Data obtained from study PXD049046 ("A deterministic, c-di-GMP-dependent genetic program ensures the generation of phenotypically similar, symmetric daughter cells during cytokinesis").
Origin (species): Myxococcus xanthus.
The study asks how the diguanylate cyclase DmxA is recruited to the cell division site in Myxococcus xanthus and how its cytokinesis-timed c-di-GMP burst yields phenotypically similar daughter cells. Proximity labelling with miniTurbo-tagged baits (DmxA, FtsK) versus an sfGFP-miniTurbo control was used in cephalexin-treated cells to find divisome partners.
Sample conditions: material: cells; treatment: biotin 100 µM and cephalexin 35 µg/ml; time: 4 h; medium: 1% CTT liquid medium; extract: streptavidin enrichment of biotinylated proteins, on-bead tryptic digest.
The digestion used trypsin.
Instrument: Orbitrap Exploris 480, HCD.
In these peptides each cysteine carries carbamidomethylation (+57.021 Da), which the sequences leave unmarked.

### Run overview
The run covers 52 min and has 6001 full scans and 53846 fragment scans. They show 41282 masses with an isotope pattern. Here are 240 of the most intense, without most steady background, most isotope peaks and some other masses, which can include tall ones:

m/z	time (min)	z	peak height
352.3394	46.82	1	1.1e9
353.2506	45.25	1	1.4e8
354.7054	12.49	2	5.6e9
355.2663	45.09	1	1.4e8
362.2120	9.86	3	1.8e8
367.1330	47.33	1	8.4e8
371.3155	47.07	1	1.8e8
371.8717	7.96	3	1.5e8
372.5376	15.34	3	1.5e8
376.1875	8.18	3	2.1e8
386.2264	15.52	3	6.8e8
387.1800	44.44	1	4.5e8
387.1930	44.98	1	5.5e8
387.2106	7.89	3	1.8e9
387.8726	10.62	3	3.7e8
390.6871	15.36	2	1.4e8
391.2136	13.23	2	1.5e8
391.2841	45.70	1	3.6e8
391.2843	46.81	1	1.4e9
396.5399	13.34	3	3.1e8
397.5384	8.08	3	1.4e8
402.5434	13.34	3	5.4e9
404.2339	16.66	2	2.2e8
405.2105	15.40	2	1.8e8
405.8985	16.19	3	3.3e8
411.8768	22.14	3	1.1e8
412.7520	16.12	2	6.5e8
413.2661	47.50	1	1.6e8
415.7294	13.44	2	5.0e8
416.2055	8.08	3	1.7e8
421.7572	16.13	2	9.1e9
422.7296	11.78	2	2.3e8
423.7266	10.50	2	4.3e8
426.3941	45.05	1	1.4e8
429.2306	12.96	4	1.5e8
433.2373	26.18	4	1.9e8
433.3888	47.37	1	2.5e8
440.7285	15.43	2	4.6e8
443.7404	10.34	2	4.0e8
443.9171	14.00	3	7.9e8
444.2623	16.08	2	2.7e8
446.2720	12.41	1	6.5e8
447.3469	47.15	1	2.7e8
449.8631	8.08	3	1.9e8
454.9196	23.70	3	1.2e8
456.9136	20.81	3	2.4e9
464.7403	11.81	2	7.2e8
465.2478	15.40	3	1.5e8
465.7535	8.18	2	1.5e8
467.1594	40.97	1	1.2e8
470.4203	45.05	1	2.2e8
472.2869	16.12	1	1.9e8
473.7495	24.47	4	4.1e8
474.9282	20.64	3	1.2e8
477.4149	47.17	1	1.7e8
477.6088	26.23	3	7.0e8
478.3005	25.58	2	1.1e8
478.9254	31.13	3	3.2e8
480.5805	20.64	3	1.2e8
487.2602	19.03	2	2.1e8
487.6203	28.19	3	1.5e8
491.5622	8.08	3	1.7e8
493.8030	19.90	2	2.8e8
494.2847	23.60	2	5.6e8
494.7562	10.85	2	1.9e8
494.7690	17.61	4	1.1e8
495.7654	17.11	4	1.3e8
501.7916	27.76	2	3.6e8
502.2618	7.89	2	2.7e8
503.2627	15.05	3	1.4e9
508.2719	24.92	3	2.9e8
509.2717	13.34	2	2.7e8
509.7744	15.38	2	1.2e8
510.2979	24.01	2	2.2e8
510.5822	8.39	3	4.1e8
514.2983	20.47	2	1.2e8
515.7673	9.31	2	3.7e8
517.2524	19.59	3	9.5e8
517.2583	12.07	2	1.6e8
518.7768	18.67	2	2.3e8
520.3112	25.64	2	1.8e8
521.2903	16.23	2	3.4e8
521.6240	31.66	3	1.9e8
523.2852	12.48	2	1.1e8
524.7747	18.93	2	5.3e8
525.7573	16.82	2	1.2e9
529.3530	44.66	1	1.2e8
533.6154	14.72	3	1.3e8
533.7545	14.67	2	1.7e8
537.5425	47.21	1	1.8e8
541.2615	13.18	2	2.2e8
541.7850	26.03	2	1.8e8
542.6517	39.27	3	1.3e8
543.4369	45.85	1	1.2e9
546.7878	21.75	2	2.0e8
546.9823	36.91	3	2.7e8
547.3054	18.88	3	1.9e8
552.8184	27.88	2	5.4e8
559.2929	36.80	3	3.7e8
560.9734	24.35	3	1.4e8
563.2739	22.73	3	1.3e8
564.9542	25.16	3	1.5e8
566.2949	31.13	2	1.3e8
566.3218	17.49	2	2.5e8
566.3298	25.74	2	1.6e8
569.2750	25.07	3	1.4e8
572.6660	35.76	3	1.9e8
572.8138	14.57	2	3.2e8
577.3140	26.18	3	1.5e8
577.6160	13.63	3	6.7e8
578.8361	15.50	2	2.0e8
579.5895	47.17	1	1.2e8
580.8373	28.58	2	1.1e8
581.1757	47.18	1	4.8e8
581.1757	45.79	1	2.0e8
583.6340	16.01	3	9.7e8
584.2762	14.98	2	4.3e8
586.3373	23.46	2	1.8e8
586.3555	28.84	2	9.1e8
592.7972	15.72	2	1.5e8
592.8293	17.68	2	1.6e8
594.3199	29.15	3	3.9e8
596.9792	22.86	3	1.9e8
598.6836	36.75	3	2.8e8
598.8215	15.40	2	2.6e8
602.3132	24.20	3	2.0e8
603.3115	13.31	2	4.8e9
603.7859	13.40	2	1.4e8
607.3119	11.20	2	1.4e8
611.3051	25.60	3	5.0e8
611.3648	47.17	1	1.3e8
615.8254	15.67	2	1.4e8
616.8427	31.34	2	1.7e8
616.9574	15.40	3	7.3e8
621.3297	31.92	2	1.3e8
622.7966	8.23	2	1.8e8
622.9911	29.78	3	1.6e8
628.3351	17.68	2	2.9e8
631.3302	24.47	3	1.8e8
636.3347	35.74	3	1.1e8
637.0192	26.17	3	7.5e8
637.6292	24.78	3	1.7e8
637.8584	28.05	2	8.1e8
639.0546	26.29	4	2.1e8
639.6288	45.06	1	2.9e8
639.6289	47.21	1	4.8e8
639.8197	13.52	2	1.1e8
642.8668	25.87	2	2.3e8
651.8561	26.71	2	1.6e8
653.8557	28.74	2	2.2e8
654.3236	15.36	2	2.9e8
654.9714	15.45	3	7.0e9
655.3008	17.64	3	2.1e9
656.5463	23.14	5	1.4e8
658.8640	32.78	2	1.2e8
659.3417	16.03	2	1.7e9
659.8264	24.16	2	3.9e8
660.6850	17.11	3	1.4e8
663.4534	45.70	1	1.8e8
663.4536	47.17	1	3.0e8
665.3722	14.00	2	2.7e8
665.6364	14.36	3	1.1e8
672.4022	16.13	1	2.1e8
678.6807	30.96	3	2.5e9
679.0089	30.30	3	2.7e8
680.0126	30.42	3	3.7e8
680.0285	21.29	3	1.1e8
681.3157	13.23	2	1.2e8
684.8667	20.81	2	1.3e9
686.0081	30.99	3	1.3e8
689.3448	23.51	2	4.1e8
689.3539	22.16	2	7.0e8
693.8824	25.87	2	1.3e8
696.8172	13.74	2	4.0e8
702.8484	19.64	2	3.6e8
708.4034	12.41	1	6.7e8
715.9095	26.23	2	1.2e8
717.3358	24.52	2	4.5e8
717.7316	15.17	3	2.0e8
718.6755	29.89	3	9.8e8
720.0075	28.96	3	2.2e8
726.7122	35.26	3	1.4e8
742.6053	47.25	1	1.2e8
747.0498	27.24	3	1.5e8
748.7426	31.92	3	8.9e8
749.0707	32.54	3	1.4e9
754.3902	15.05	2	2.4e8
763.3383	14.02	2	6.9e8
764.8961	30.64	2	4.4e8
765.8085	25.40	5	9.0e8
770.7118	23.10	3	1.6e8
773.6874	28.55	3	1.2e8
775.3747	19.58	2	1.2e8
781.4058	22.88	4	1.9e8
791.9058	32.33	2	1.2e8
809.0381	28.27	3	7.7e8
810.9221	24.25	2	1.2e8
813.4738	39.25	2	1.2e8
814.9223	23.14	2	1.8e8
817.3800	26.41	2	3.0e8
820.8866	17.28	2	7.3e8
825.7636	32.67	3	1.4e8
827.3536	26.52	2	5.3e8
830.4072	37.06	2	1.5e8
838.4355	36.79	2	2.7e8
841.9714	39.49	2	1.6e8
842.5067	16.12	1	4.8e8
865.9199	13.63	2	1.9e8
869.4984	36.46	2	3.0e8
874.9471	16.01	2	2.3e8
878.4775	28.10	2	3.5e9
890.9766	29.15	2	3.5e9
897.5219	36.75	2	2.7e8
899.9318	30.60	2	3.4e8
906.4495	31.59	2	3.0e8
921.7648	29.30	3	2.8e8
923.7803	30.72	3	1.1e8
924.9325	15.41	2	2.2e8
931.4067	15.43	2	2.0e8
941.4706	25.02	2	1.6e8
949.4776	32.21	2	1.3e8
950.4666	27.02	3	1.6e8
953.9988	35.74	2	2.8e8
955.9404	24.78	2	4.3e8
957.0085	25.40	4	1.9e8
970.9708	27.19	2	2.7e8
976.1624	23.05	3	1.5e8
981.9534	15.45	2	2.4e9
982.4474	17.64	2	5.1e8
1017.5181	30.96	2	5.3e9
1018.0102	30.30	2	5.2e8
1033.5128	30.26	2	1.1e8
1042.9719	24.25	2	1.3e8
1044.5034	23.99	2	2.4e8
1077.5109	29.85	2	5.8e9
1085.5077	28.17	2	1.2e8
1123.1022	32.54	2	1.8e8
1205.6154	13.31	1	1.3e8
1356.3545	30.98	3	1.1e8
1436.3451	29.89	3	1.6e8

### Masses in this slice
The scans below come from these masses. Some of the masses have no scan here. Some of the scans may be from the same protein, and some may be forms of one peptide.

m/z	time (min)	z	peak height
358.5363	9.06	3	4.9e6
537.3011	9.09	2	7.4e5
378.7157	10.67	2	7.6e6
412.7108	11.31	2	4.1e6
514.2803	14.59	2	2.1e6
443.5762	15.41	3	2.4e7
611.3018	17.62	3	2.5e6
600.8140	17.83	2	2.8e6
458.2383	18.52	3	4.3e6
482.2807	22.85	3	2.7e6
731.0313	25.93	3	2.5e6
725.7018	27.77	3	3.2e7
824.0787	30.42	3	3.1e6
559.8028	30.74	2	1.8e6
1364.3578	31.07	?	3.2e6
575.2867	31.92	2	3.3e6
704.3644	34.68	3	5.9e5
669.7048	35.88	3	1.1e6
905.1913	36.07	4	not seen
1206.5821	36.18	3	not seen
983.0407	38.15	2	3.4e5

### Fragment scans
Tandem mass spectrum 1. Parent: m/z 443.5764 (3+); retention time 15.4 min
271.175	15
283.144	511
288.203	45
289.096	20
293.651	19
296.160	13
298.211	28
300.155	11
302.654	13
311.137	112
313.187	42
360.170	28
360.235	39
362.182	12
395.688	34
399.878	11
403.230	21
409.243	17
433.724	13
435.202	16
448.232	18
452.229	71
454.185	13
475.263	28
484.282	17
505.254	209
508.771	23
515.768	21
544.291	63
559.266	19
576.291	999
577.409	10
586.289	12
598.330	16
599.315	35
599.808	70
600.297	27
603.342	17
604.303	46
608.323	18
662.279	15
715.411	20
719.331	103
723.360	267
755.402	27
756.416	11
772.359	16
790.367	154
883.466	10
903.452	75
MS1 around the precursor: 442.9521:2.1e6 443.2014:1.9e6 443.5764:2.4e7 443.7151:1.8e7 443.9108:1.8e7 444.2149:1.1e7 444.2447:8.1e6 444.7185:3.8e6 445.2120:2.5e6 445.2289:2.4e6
Peak annotations: 360.235 (y3) | 475.263 (y4) | 604.303 (y5) | 302.654 (y5^2) | 719.331 (y6) | 360.170 (y6^2) | 790.367 (y7) | 395.688 (y7^2) | 903.452 (y8) | 452.229 (y8^2) | 508.771 (y9^2) | 544.291 (y10^2) | 608.323 (y11^2) | 313.187 (b3) | 586.289 (y5-H2O) | 293.651 (y5-H2O^2) | 772.359 (y7-H2O) | 599.315 (y11-H2O^2) | 599.808 (y11-NH3^2) | 296.160 (b3-NH3) | 409.243 (b4-NH3) | 298.211 (internal ALL) | 300.155 (internal LAD)
What it could be:
1) LQALLADEDGRK - firm
From: Type VI secretion system contractile sheath small subunit (tssB, A0A4Y6B727)
Probably mixed in: YFAGCIR, 2+, precursor 443.71. Ions: 288.203 (y2) | 311.137 (b2) | 448.232 (y3) | 505.254 (y4) | 576.291 (y5) | 723.360 (y6)

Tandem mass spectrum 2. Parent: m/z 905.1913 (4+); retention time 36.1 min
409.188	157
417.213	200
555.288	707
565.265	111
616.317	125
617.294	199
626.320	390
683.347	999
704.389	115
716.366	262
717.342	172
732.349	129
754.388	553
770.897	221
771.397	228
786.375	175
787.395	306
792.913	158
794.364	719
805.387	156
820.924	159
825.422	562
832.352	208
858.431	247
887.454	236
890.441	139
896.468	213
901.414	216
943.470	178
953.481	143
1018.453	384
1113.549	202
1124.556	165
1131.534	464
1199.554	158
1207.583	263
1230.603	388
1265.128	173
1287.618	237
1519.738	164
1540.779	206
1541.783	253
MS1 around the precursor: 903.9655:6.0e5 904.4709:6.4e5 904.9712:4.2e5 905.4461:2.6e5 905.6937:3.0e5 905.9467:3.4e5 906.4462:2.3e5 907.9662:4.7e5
Peak annotations: 555.288 (y5) | 626.320 (y6) | 683.347 (y7) | 754.388 (y8) | 825.422 (y9) | 1540.779 (y16) | 770.897 (y16^2) | 832.352 (b8) | 1018.453 (b10) | 1131.534 (b11) | 1230.603 (b12) | 1287.618 (b13) | 417.213 (internal VPGY) | 617.294 (internal PGYVAE) | 771.397 (y16^2 M+1) | 1541.783 (y16 M+1)
What it could be:
1) LGAEQM[Oxidation]ADSVLVGDNAYEVVPGYVAEVAAGAPRPEG - good
From: Uncharacterized protein (BHS09_12770, A0AAE6FYV6)

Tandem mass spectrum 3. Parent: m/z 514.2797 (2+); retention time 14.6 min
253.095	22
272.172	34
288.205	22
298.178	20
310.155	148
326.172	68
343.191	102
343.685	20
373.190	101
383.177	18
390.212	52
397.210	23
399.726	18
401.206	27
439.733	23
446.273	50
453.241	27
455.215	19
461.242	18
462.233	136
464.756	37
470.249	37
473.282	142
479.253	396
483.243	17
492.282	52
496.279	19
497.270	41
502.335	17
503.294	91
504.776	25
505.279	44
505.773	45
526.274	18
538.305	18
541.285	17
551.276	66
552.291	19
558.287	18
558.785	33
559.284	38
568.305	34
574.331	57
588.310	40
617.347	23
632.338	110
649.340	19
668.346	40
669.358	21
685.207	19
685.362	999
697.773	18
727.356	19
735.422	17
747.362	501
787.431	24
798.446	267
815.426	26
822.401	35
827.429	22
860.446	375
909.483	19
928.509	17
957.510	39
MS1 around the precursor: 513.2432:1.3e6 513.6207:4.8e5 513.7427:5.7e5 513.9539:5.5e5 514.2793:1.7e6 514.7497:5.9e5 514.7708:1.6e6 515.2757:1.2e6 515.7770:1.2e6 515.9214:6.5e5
Peak annotations: 288.205 (y2) | 473.282 (y4) | 588.310 (y5) | 685.362 (y6) | 798.446 (y7) | 399.726 (y7^2) | 909.483 (y8-NH3) | 326.172 (b3-NH3) | 505.279 (p-H2O^2)
What it could be:
1) TQIPDNALR - firm
From: Proton/peptide symporter family protein (MXAN_2608, Q1D946)

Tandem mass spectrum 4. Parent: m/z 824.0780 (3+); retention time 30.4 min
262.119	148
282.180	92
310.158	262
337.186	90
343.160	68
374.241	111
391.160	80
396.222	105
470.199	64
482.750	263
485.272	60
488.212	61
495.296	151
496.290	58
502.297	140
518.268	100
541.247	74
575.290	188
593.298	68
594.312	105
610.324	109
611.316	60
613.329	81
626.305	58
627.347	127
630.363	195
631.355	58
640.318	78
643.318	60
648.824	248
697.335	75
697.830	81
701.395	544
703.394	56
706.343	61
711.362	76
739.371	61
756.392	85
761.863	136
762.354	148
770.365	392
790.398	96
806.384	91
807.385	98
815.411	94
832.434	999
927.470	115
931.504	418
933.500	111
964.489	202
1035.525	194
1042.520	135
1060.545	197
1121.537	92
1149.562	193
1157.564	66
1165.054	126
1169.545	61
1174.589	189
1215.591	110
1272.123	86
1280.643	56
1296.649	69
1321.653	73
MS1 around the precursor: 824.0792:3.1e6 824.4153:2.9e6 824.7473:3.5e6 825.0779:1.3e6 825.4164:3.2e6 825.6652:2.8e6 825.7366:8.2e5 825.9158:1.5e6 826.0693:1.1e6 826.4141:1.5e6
Peak annotations: 374.241 (y3) | 502.297 (y4) | 630.363 (y5) | 701.395 (y6) | 832.434 (y7) | 931.504 (y8) | 1060.545 (y9) | 1174.589 (y10) | 1321.653 (y11) | 282.180 (b3) | 396.222 (b4) | 495.296 (b5) | 610.324 (b6) | 964.489 (b7) | 482.750 (b7^2) | 1035.525 (b8) | 518.268 (b8^2) | 1149.562 (b9) | 575.290 (b9^2) | 1296.649 (b10) | 648.824 (b10^2) | 770.365 (b12^2) | 485.272 (y4-NH3) | 613.329 (y5-NH3) | 815.411 (y7-NH3) | 1042.520 (y9-H2O) | 1157.564 (y10-NH3) | 593.298 (b6-NH3) | 640.318 (b10-NH3^2) | 697.335 (b11-NH3^2) | 761.863 (b12-NH3^2) | 262.119 (internal NF) | 343.160 (internal NEV) | 391.160 (internal FNE) | 541.247 (internal DK[Biotin]A) | 697.830 (b11-NH3^2 M+1)
What it could be:
1) APINVDK[Biotin]ANFNEVMAQQNLK - good
From: Type VI secretion system contractile sheath small subunit (tssB, A0A4Y6B727)

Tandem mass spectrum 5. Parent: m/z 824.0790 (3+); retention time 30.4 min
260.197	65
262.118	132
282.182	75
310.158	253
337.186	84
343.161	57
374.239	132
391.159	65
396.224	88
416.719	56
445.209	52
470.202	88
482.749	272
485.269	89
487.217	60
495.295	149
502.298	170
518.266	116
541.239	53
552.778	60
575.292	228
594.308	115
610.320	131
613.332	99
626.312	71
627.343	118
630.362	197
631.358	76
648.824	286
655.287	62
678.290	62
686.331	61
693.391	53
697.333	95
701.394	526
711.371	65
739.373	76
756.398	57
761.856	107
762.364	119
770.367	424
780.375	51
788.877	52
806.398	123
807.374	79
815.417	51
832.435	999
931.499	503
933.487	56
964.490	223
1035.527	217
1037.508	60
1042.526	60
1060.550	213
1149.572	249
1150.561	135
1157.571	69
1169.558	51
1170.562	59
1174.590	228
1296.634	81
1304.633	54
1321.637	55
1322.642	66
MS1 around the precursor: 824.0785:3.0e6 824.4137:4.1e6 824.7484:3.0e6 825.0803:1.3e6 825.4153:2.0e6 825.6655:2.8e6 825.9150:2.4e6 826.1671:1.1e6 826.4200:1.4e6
Same precursor as scan 4 and at about the same time. Recurring here: scan 4's y3, y4, y5, y6, y7, y8, y9 and y10.
Peak annotations: 260.197 (y2) | 374.239 (y3) | 502.298 (y4) | 630.362 (y5) | 701.394 (y6) | 832.435 (y7) | 416.719 (y7^2) | 931.499 (y8) | 1060.550 (y9) | 1174.590 (y10) | 282.182 (b3) | 396.224 (b4) | 495.295 (b5) | 610.320 (b6) | 964.490 (b7) | 482.749 (b7^2) | 1035.527 (b8) | 518.266 (b8^2) | 1149.572 (b9) | 575.292 (b9^2) | 1296.634 (b10) | 648.824 (b10^2) | 770.367 (b12^2) | 485.269 (y4-NH3) | 613.332 (y5-NH3) | 1042.526 (y9-H2O) | 1157.571 (y10-NH3) | 1304.633 (y11-NH3) | 697.333 (b11-NH3^2) | 761.856 (b12-NH3^2) | 262.118 (internal NF) | 343.161 (internal NEV) | 391.159 (internal FNE) | 655.287 (internal DK[Biotin]AN) | 762.364 (b12-NH3^2 M+1)
What it could be:
1) APINVDK[Biotin]ANFNEVMAQQNLK - good
From: Type VI secretion system contractile sheath small subunit (tssB, A0A4Y6B727)

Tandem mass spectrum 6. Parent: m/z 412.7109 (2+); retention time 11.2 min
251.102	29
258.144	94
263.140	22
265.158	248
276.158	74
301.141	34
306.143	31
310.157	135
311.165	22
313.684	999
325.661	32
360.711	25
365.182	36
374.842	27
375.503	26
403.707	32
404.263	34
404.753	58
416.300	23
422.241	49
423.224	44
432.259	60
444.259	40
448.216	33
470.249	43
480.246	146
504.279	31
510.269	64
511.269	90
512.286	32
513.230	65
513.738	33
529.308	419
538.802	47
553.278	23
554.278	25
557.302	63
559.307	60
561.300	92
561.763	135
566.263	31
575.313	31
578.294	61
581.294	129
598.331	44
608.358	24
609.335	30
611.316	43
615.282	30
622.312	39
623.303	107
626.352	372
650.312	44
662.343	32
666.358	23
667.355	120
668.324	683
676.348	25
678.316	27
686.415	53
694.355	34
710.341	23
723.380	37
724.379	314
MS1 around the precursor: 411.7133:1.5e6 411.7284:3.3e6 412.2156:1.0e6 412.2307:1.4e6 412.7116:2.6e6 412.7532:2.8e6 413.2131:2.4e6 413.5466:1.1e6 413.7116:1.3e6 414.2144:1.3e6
Peak annotations: 276.158 (y2) | 423.224 (y3) | 480.246 (y4) | 581.294 (y5) | 668.324 (y6) | 678.316 (b7) | 258.144 (y2-H2O) | 650.312 (y6-H2O) | 325.661 (y6-H2O^2) | 403.707 (p-H2O^2) | 306.143 (internal TGF)
What it could be:
1) GVSTGFEK - firm
From: Large ribosomal subunit protein uL6 (rplF, Q1D760)

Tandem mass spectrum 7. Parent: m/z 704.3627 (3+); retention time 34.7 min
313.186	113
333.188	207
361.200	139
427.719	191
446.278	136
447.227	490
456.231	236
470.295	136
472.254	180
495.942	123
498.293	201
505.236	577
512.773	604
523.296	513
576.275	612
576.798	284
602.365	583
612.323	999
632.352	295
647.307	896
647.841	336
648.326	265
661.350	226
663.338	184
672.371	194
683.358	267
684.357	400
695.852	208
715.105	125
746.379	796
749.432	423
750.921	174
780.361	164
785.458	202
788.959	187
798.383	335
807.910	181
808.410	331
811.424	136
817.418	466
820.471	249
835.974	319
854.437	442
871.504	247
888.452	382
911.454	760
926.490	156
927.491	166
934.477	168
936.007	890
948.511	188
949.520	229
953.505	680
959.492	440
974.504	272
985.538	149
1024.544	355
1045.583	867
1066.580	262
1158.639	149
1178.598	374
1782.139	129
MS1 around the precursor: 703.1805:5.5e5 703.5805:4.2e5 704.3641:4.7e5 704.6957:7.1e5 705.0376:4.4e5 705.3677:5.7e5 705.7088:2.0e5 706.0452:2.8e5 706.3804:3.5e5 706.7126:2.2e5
Peak annotations: 333.188 (y3) | 505.236 (y5) | 576.275 (y6) | 647.307 (y7) | 746.379 (y8) | 817.418 (y9) | 888.452 (y10) | 959.492 (y11) | 798.383 (b8) | 911.454 (b9) | 456.231 (b9^2) | 1024.544 (b10) | 512.773 (b10^2) | 576.798 (b11^2) | 612.323 (b12^2) | 647.841 (b13^2) | 683.358 (b14^2) | 780.361 (b8-H2O) | 447.227 (b9-H2O^2) | 313.186 (internal LQA)
What it could be:
1) DARPDAATLLQAAAVAAGDASR - firm
From: Polyketide synthase type I (MXAN_4301, Q1D4E7)

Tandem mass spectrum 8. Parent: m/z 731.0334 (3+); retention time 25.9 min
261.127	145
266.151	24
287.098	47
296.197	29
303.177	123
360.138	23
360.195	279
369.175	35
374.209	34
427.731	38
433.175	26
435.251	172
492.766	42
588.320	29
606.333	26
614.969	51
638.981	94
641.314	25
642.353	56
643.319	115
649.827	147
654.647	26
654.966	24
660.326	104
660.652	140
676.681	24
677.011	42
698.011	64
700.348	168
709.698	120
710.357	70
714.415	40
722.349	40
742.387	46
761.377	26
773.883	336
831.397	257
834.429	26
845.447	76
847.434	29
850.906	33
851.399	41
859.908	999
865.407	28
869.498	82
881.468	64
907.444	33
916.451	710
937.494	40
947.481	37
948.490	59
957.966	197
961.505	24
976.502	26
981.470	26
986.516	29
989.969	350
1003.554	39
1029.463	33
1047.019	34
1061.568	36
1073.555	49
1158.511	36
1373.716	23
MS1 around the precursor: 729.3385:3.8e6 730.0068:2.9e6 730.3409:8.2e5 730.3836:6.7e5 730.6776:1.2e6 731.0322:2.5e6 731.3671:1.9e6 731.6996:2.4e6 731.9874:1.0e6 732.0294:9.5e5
Peak annotations: 303.177 (y2) | 642.353 (y5) | 869.498 (y7) | 435.251 (y7^2) | 492.766 (y8^2) | 649.827 (y11^2) | 700.348 (y12^2) | 773.883 (y13^2) | 831.397 (y14^2) | 859.908 (y15^2) | 916.451 (y16^2) | 989.969 (y17^2) | 698.011 (y18^3) | 360.195 (b3) | 641.314 (y11-NH3^2) | 850.906 (y15-H2O^2) | 851.399 (y15-NH3^2) | 907.444 (y16-H2O^2) | 957.966 (y17-CH4SO^2) | 296.197 (b3-CH4SO) | 709.698 (p-CH4SO^3) | 261.127 (internal LM[Oxidation]) | 374.209 (internal LM[Oxidation]L) | 433.175 (internal M[Oxidation]LGD)
What it could be:
1) VLM[Oxidation]LGDFTGQEDARPLEQR - firm
From: Type VI secretion system contractile sheath small subunit (tssB, A0A4Y6B727)

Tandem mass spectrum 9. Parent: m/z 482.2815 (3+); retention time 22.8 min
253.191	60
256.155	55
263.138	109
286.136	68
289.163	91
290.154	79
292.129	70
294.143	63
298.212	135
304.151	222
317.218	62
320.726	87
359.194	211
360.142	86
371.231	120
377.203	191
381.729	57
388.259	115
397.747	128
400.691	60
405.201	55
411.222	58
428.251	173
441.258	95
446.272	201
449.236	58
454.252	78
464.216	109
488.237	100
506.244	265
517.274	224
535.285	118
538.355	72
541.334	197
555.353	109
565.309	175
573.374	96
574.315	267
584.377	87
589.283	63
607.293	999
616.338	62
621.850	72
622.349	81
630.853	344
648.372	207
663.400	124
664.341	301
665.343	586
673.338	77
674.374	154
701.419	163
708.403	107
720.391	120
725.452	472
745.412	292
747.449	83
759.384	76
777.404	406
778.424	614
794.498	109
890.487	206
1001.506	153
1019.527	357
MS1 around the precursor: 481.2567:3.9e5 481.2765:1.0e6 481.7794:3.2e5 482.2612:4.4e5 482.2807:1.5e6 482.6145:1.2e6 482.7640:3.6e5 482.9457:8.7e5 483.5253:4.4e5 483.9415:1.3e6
Peak annotations: 377.203 (y3) | 506.244 (y4) | 607.293 (y5) | 304.151 (y5^2) | 720.391 (y6) | 777.404 (y7) | 890.487 (y8) | 1019.527 (y9) | 574.315 (y10^2) | 630.853 (y11^2) | 298.212 (b3) | 555.353 (b5) | 725.452 (b7) | 359.194 (y3-H2O) | 488.237 (y4-H2O) | 589.283 (y5-H2O) | 759.384 (y7-H2O) | 1001.506 (y9-H2O) | 565.309 (y10-H2O^2) | 621.850 (y11-H2O^2) | 622.349 (y11-NH3^2) | 360.142 (internal TEE) | 371.231 (internal IKE) | 428.251 (internal KELG)
What it could be:
1) ALIKELGLTEETK - firm
From: Type VI secretion system contractile sheath small subunit (tssB, A0A4Y6B727)

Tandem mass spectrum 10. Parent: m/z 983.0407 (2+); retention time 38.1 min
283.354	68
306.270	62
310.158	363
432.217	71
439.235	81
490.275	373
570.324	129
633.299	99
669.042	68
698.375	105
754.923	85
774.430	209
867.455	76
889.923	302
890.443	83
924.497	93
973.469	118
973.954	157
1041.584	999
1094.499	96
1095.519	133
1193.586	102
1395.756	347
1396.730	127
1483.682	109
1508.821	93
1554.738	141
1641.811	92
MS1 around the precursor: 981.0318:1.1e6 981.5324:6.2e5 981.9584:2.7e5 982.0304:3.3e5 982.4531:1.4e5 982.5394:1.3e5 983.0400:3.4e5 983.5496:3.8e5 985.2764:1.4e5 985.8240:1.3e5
Peak annotations: 490.275 (y4) | 774.430 (y7) | 1041.584 (y10) | 1395.756 (y11) | 698.375 (y11^2) | 754.923 (y12^2) | 570.324 (b6) | 924.497 (b7)
What it could be:
1) SALNALK[Biotin]GPLGNLPAFR - tentative
From: Type VI secretion system contractile sheath small subunit (tssB, A0A4Y6B727), if the peptide is right

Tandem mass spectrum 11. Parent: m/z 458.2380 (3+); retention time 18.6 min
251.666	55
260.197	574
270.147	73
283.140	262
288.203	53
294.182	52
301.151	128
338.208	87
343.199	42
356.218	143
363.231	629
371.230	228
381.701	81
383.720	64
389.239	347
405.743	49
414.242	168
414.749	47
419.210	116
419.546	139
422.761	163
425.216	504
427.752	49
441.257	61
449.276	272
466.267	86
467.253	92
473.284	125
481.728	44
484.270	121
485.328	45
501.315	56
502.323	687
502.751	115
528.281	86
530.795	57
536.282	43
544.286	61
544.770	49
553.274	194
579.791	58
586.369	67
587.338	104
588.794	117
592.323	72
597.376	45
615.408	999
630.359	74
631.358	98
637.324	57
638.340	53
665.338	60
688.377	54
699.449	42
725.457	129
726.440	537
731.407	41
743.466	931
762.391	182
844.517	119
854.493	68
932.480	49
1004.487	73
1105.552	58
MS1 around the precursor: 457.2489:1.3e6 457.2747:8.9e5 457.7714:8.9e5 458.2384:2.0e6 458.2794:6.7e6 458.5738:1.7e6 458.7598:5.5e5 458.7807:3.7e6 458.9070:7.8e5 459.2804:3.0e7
Peak annotations: 294.182 (y2) | 441.257 (y3) | 528.281 (y4) | 665.338 (y5) | 762.391 (y6) | 381.701 (y6^2) | 1004.487 (y9) | 502.751 (y9^2) | 1105.552 (y10) | 553.274 (y10^2) | 588.794 (y11^2) | 637.324 (y12^2) | 425.216 (y12^3) | 544.770 (y10-NH3^2) | 579.791 (y11-H2O^2)
What it could be:
1) VPATGANPHSFFK - good
From: Proton/peptide symporter family protein (MXAN_2608, Q1D946)
Probably mixed in: ATQIIELK, 2+, precursor 458.28. Ions: 260.197 (y2) | 301.151 (b3) | 389.239 (y3) | 502.323 (y4) | 615.408 (y5) | 743.466 (y6) | 844.517 (y7)

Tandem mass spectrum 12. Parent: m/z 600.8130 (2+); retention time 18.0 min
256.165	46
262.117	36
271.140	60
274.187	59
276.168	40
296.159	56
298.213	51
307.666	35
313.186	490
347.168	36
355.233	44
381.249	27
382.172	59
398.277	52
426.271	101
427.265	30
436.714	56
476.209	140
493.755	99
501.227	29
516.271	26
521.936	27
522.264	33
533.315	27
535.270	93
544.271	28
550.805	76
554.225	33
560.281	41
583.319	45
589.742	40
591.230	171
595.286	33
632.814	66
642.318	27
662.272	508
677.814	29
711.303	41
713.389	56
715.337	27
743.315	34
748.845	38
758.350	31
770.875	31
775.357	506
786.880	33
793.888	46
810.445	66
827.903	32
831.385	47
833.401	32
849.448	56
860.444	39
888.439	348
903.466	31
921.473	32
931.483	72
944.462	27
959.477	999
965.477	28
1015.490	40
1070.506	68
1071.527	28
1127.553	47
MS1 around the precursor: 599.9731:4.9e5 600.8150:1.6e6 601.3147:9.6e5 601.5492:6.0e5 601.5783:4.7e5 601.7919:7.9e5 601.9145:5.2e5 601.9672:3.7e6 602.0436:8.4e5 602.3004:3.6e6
Relative to scan 1, this peptide measures about 128.10 Da lighter. Recurring here: that scan's b3. Moved by the same mass: scan 1's y4 to 347.168 (y3 here), y5 to 476.209 (y4 here), y6 to 591.230 (y5 here), y7 to 662.272 (y6 here), y8 to 775.357 (y7 here).
Peak annotations: 347.168 (y3) | 476.209 (y4) | 591.230 (y5) | 662.272 (y6) | 775.357 (y7) | 888.439 (y8) | 959.477 (y9) | 544.271 (y10^2) | 313.186 (b3) | 426.271 (b4) | 1070.506 (y10-NH3) | 535.270 (y10-H2O^2) | 296.159 (b3-NH3) | 398.277 (a4) | 298.213 (internal ALL)
What it could be:
1) LQALLADEDGR - firm
From: Type VI secretion system contractile sheath small subunit (tssB, A0A4Y6B727)

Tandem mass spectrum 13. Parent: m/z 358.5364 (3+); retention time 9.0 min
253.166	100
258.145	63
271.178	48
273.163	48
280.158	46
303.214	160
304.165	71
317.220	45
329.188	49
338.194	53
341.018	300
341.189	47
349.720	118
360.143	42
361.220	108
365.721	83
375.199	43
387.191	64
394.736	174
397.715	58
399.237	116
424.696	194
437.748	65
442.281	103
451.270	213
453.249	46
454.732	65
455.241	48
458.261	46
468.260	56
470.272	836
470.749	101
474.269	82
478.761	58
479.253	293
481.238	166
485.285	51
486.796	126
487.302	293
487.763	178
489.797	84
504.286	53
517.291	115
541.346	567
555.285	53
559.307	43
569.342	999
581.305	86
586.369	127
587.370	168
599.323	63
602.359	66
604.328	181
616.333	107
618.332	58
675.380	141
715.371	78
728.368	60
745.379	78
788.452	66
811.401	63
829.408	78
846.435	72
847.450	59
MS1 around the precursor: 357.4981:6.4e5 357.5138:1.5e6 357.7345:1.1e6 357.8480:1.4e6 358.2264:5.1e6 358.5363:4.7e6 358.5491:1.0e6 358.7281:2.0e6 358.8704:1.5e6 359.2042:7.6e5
Peak annotations: 487.302 (y4) | 616.333 (y5) | 745.379 (y6) | 846.435 (y7) | 487.763 (y8^2) | 458.261 (b4) | 715.371 (b6) | 470.272 (y4-NH3) | 599.323 (y5-NH3) | 728.368 (y6-NH3) | 829.408 (y7-NH3) | 478.761 (y8-H2O^2) | 479.253 (y8-NH3^2) | 360.143 (internal TEE)
What it could be:
1) VKTEEQLAR - firm
From: Uncharacterized protein (BHS09_12770, A0AAE6FYV6)

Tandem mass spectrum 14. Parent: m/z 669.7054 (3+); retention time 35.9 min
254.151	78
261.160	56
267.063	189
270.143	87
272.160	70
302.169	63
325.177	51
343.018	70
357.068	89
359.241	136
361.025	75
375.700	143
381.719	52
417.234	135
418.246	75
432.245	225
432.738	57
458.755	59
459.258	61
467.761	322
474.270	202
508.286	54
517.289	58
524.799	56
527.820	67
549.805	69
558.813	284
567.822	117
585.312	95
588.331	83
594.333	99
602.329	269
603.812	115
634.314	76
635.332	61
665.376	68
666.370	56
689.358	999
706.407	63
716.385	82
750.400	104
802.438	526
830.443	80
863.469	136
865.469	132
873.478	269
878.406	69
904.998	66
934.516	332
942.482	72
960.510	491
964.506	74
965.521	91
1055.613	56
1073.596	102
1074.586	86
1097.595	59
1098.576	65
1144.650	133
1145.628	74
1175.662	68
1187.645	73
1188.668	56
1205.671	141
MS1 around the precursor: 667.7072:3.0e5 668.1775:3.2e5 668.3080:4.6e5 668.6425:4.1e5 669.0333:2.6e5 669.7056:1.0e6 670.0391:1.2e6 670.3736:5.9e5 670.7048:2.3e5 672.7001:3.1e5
Peak annotations: 359.241 (y3) | 474.270 (y4) | 602.329 (y5) | 689.358 (y6) | 802.438 (y7) | 873.478 (y8) | 960.510 (y9) | 1073.596 (y10) | 1144.650 (y11) | 904.998 (y17^2) | 270.143 (b3) | 302.169 (b6^2) | 750.400 (b7) | 375.700 (b7^2) | 863.469 (b8) | 432.245 (b8^2) | 934.516 (b9) | 467.761 (b9^2) | 567.822 (b11^2) | 1205.671 (b12) | 942.482 (y9-H2O) | 585.312 (b6-H2O) | 458.755 (b9-H2O^2) | 558.813 (b11-H2O^2) | 1187.645 (b12-H2O) | 594.333 (b12-H2O^2) | 254.151 (internal ALS-H2O) | 261.160 (internal FL) | 272.160 (internal ALS) | 665.376 (internal PVHFLA) | 459.258 (b9-H2O^2 M+1)
What it could be:
1) TPAPVHFLALSALSQDALR - firm
From: Polyketide synthase type I (MXAN_4301, Q1D4E7)

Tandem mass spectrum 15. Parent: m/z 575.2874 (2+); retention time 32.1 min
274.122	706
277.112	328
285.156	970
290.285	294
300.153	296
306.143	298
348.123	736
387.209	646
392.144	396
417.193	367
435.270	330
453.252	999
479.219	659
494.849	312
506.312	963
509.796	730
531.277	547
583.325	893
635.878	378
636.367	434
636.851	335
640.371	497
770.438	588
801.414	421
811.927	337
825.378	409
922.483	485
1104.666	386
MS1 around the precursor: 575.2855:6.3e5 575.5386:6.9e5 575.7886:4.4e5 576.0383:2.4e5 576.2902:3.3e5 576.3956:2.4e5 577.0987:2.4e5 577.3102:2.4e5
Peak annotations: nothing assigned
What it could be: no confident match

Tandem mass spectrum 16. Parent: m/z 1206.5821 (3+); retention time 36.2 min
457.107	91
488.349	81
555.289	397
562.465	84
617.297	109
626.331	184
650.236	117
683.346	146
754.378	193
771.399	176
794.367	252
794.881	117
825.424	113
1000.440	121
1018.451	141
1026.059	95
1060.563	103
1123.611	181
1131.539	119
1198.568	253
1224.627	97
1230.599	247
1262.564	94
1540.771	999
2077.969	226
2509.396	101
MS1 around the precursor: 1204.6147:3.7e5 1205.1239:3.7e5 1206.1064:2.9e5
The same neutral mass as scan 2, in a different charge state and at about the same time. Shared peaks include scan 2's b11, b12, y5, y6, y7, y8, y9 and y16.
Peak annotations: 555.289 (y5) | 626.331 (y6) | 683.346 (y7) | 754.378 (y8) | 825.424 (y9) | 1540.771 (y16) | 1018.451 (b10) | 1131.539 (b11) | 1230.599 (b12) | 2077.969 (b20) | 1000.440 (b10-H2O)
What it could be:
1) LGAEQM[Oxidation]ADSVLVGDNAYEVVPGYVAEVAAGAPRPEG - good
From: Uncharacterized protein (BHS09_12770, A0AAE6FYV6)

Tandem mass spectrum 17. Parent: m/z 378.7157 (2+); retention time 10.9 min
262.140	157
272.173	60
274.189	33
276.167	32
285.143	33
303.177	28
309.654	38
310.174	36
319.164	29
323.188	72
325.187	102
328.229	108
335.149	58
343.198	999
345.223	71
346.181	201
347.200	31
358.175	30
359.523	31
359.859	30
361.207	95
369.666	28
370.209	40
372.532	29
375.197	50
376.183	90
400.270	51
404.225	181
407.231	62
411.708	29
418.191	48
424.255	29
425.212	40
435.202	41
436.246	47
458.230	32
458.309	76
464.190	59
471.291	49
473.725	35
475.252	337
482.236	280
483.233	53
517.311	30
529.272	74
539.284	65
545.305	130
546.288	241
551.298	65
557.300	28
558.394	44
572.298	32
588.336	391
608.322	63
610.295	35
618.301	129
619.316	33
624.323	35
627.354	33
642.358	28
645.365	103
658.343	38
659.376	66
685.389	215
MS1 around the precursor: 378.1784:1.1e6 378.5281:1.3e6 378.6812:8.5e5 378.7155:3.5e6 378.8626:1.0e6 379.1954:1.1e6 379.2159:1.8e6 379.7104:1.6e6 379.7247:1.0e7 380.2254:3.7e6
Peak annotations: 262.140 (y2) | 361.207 (y3) | 475.252 (y4) | 588.336 (y5) | 685.389 (y6) | 343.198 (y6^2) | 325.187 (internal PIN) | 424.255 (internal PINV) | 539.284 (internal PINVD)
What it could be:
1) APINVDK - firm
From: Type VI secretion system contractile sheath small subunit (tssB, A0A4Y6B727)

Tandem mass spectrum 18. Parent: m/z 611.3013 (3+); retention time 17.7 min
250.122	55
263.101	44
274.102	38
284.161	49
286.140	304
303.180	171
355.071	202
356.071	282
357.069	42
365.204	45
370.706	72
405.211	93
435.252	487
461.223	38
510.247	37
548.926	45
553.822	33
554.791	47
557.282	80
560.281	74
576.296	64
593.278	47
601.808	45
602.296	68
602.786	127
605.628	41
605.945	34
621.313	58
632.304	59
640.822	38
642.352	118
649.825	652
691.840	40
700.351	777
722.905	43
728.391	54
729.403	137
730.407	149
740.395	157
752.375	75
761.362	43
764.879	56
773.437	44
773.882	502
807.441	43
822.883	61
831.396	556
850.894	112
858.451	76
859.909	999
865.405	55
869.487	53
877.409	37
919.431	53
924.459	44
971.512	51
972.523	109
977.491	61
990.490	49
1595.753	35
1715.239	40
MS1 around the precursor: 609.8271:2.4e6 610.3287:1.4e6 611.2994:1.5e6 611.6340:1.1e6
Compared with scan 8, the neutral mass is about 359.20 Da lighter. The peaks in common include that scan's y5, y7, y7^2, y11^2, y12^2, y13^2, y14^2 and y15^2.
Peak annotations: 303.180 (y2) | 642.352 (y5) | 869.487 (y7) | 435.252 (y7^2) | 557.282 (y9^2) | 621.313 (y10^2) | 649.825 (y11^2) | 700.351 (y12^2) | 773.882 (y13^2) | 831.396 (y14^2) | 859.909 (y15^2) | 286.140 (b3) | 640.822 (y11-H2O^2) | 764.879 (y13-H2O^2) | 822.883 (y14-NH3^2) | 850.894 (y15-H2O^2) | 691.840 (b13-H2O^2) | 605.628 (p-NH3^3) | 263.101 (internal DF)
What it could be:
1) LGDFTGQEDARPLEQR - firm
From: Type VI secretion system contractile sheath small subunit (tssB, A0A4Y6B727)

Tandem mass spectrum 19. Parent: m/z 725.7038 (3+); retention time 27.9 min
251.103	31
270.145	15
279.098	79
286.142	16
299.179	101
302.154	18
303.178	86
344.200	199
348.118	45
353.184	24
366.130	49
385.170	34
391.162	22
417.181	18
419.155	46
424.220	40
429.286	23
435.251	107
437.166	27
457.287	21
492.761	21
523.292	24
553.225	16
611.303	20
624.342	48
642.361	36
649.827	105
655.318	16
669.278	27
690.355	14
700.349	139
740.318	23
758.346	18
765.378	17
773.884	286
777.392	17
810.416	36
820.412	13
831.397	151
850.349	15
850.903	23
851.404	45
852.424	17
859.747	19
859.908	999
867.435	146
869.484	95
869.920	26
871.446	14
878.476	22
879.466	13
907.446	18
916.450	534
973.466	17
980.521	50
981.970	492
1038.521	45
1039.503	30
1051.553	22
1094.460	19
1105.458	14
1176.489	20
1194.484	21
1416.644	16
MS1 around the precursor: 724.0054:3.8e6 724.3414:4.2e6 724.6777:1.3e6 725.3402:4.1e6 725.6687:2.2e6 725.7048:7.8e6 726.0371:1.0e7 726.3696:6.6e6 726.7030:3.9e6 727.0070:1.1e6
Relative to scan 8, the neutral mass is about 15.99 Da lighter. Shared peaks include that scan's y7^2, y8^2, y11^2, y12^2, y13^2, y14^2, y15^2 and y16^2. Shifted by that mass, divided by the ion's charge: scan 8's b3 to 344.200, y17^2 to 981.970.
Peak annotations: 303.178 (y2) | 642.361 (y5) | 435.251 (y7^2) | 492.761 (y8^2) | 649.827 (y11^2) | 700.349 (y12^2) | 773.884 (y13^2) | 831.397 (y14^2) | 859.908 (y15^2) | 916.450 (y16^2) | 611.303 (y16^3) | 981.970 (y17^2) | 1038.521 (y18^2) | 344.200 (b3) | 457.287 (b4) | 624.342 (y5-H2O) | 765.378 (y13-NH3^2) | 850.903 (y15-H2O^2) | 907.446 (y16-H2O^2) | 973.466 (y17-NH3^2) | 429.286 (a4) | 286.142 (internal LGD) | 302.154 (internal MLG) | 417.181 (internal MLGD) | 851.404 (y15-H2O^2 M+1)
What it could be:
1) VLMLGDFTGQEDARPLEQR - good
From: Type VI secretion system contractile sheath small subunit (tssB, A0A4Y6B727)

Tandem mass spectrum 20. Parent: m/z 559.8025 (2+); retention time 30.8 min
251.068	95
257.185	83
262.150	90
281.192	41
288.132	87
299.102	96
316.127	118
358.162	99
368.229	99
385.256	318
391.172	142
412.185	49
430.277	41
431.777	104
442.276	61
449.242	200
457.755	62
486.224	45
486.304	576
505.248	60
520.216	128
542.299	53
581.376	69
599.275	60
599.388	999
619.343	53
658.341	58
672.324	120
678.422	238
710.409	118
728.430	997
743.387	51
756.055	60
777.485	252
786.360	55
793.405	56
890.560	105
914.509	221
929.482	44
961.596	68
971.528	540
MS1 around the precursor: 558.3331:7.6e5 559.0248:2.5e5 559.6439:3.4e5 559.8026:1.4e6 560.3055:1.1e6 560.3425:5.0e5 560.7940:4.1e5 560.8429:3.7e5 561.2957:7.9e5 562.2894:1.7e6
Peak annotations: 385.256 (y3) | 486.304 (y4) | 599.388 (y5) | 728.430 (y6) | 914.509 (y7) | 457.755 (y7^2) | 971.528 (y8) | 391.172 (b3) | 520.216 (b4) | 368.229 (y3-NH3) | 581.376 (y5-H2O) | 710.409 (y6-H2O) | 449.242 (y7-NH3^2) | 288.132 (internal WE-CO) | 316.127 (internal WE)
What it could be:
1) FGWELTPLR - firm
From: Proton/peptide symporter family protein (MXAN_2608, Q1D946)

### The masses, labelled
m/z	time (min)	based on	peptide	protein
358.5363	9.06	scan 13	VKTEEQLAR	Uncharacterized protein (A0AAE6FYV6)
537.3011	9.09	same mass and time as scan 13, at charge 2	VKTEEQLAR	Uncharacterized protein (A0AAE6FYV6)
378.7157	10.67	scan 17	APINVDK	tssB
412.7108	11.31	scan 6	GVSTGFEK	rplF
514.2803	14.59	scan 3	TQIPDNALR	Proton/peptide symporter family protein (Q1D946)
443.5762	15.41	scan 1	LQALLADEDGRK	tssB
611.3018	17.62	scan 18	LGDFTGQEDARPLEQR	tssB
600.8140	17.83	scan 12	LQALLADEDGR	tssB
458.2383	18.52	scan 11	VPATGANPHSFFK	Proton/peptide symporter family protein (Q1D946)
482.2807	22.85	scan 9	ALIKELGLTEETK	tssB
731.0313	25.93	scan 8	VLM[Oxidation]LGDFTGQEDARPLEQR	tssB
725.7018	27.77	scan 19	VLMLGDFTGQEDARPLEQR	tssB
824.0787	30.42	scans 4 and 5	APINVDK[Biotin]ANFNEVMAQQNLK	tssB
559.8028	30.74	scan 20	FGWELTPLR	Proton/peptide symporter family protein (Q1D946)
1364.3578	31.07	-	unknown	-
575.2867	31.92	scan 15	unknown	-
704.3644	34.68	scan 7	DARPDAATLLQAAAVAAGDASR	Polyketide synthase type I (Q1D4E7)
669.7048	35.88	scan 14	TPAPVHFLALSALSQDALR	Polyketide synthase type I (Q1D4E7)
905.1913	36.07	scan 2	LGAEQM[Oxidation]ADSVLVGDNAYEVVPGYVAEVAAGAPRPEG	Uncharacterized protein (A0AAE6FYV6)
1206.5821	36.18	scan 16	LGAEQM[Oxidation]ADSVLVGDNAYEVVPGYVAEVAAGAPRPEG	Uncharacterized protein (A0AAE6FYV6)
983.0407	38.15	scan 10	SALNALK[Biotin]GPLGNLPAFR (only a guess)	tssB, if the peptide is right

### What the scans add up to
- Scans 1, 4, 5, 8, 9, 12, 17, 18 and 19: 7 peptides of Type VI secretion system contractile sheath small subunit (tssB, A0A4Y6B727). These scans cover residues 34-72 and 140-164 of its 164 residues. Scan 10 may belong here too.
- Scans 2, 13 and 16: 2 peptides of Uncharacterized protein (BHS09_12770, A0AAE6FYV6). These scans cover residues 88-132 of its 153 residues.
- Scans 3, 11 and 20: 3 peptides of Proton/peptide symporter family protein (MXAN_2608, Q1D946). These scans cover residues 48-56, 209-221 and 327-335 of its 484 residues.
- Scans 7 and 14: 2 peptides of Polyketide synthase type I (MXAN_4301, Q1D4E7). These scans cover residues 460-478 and 605-626 of its 761 residues.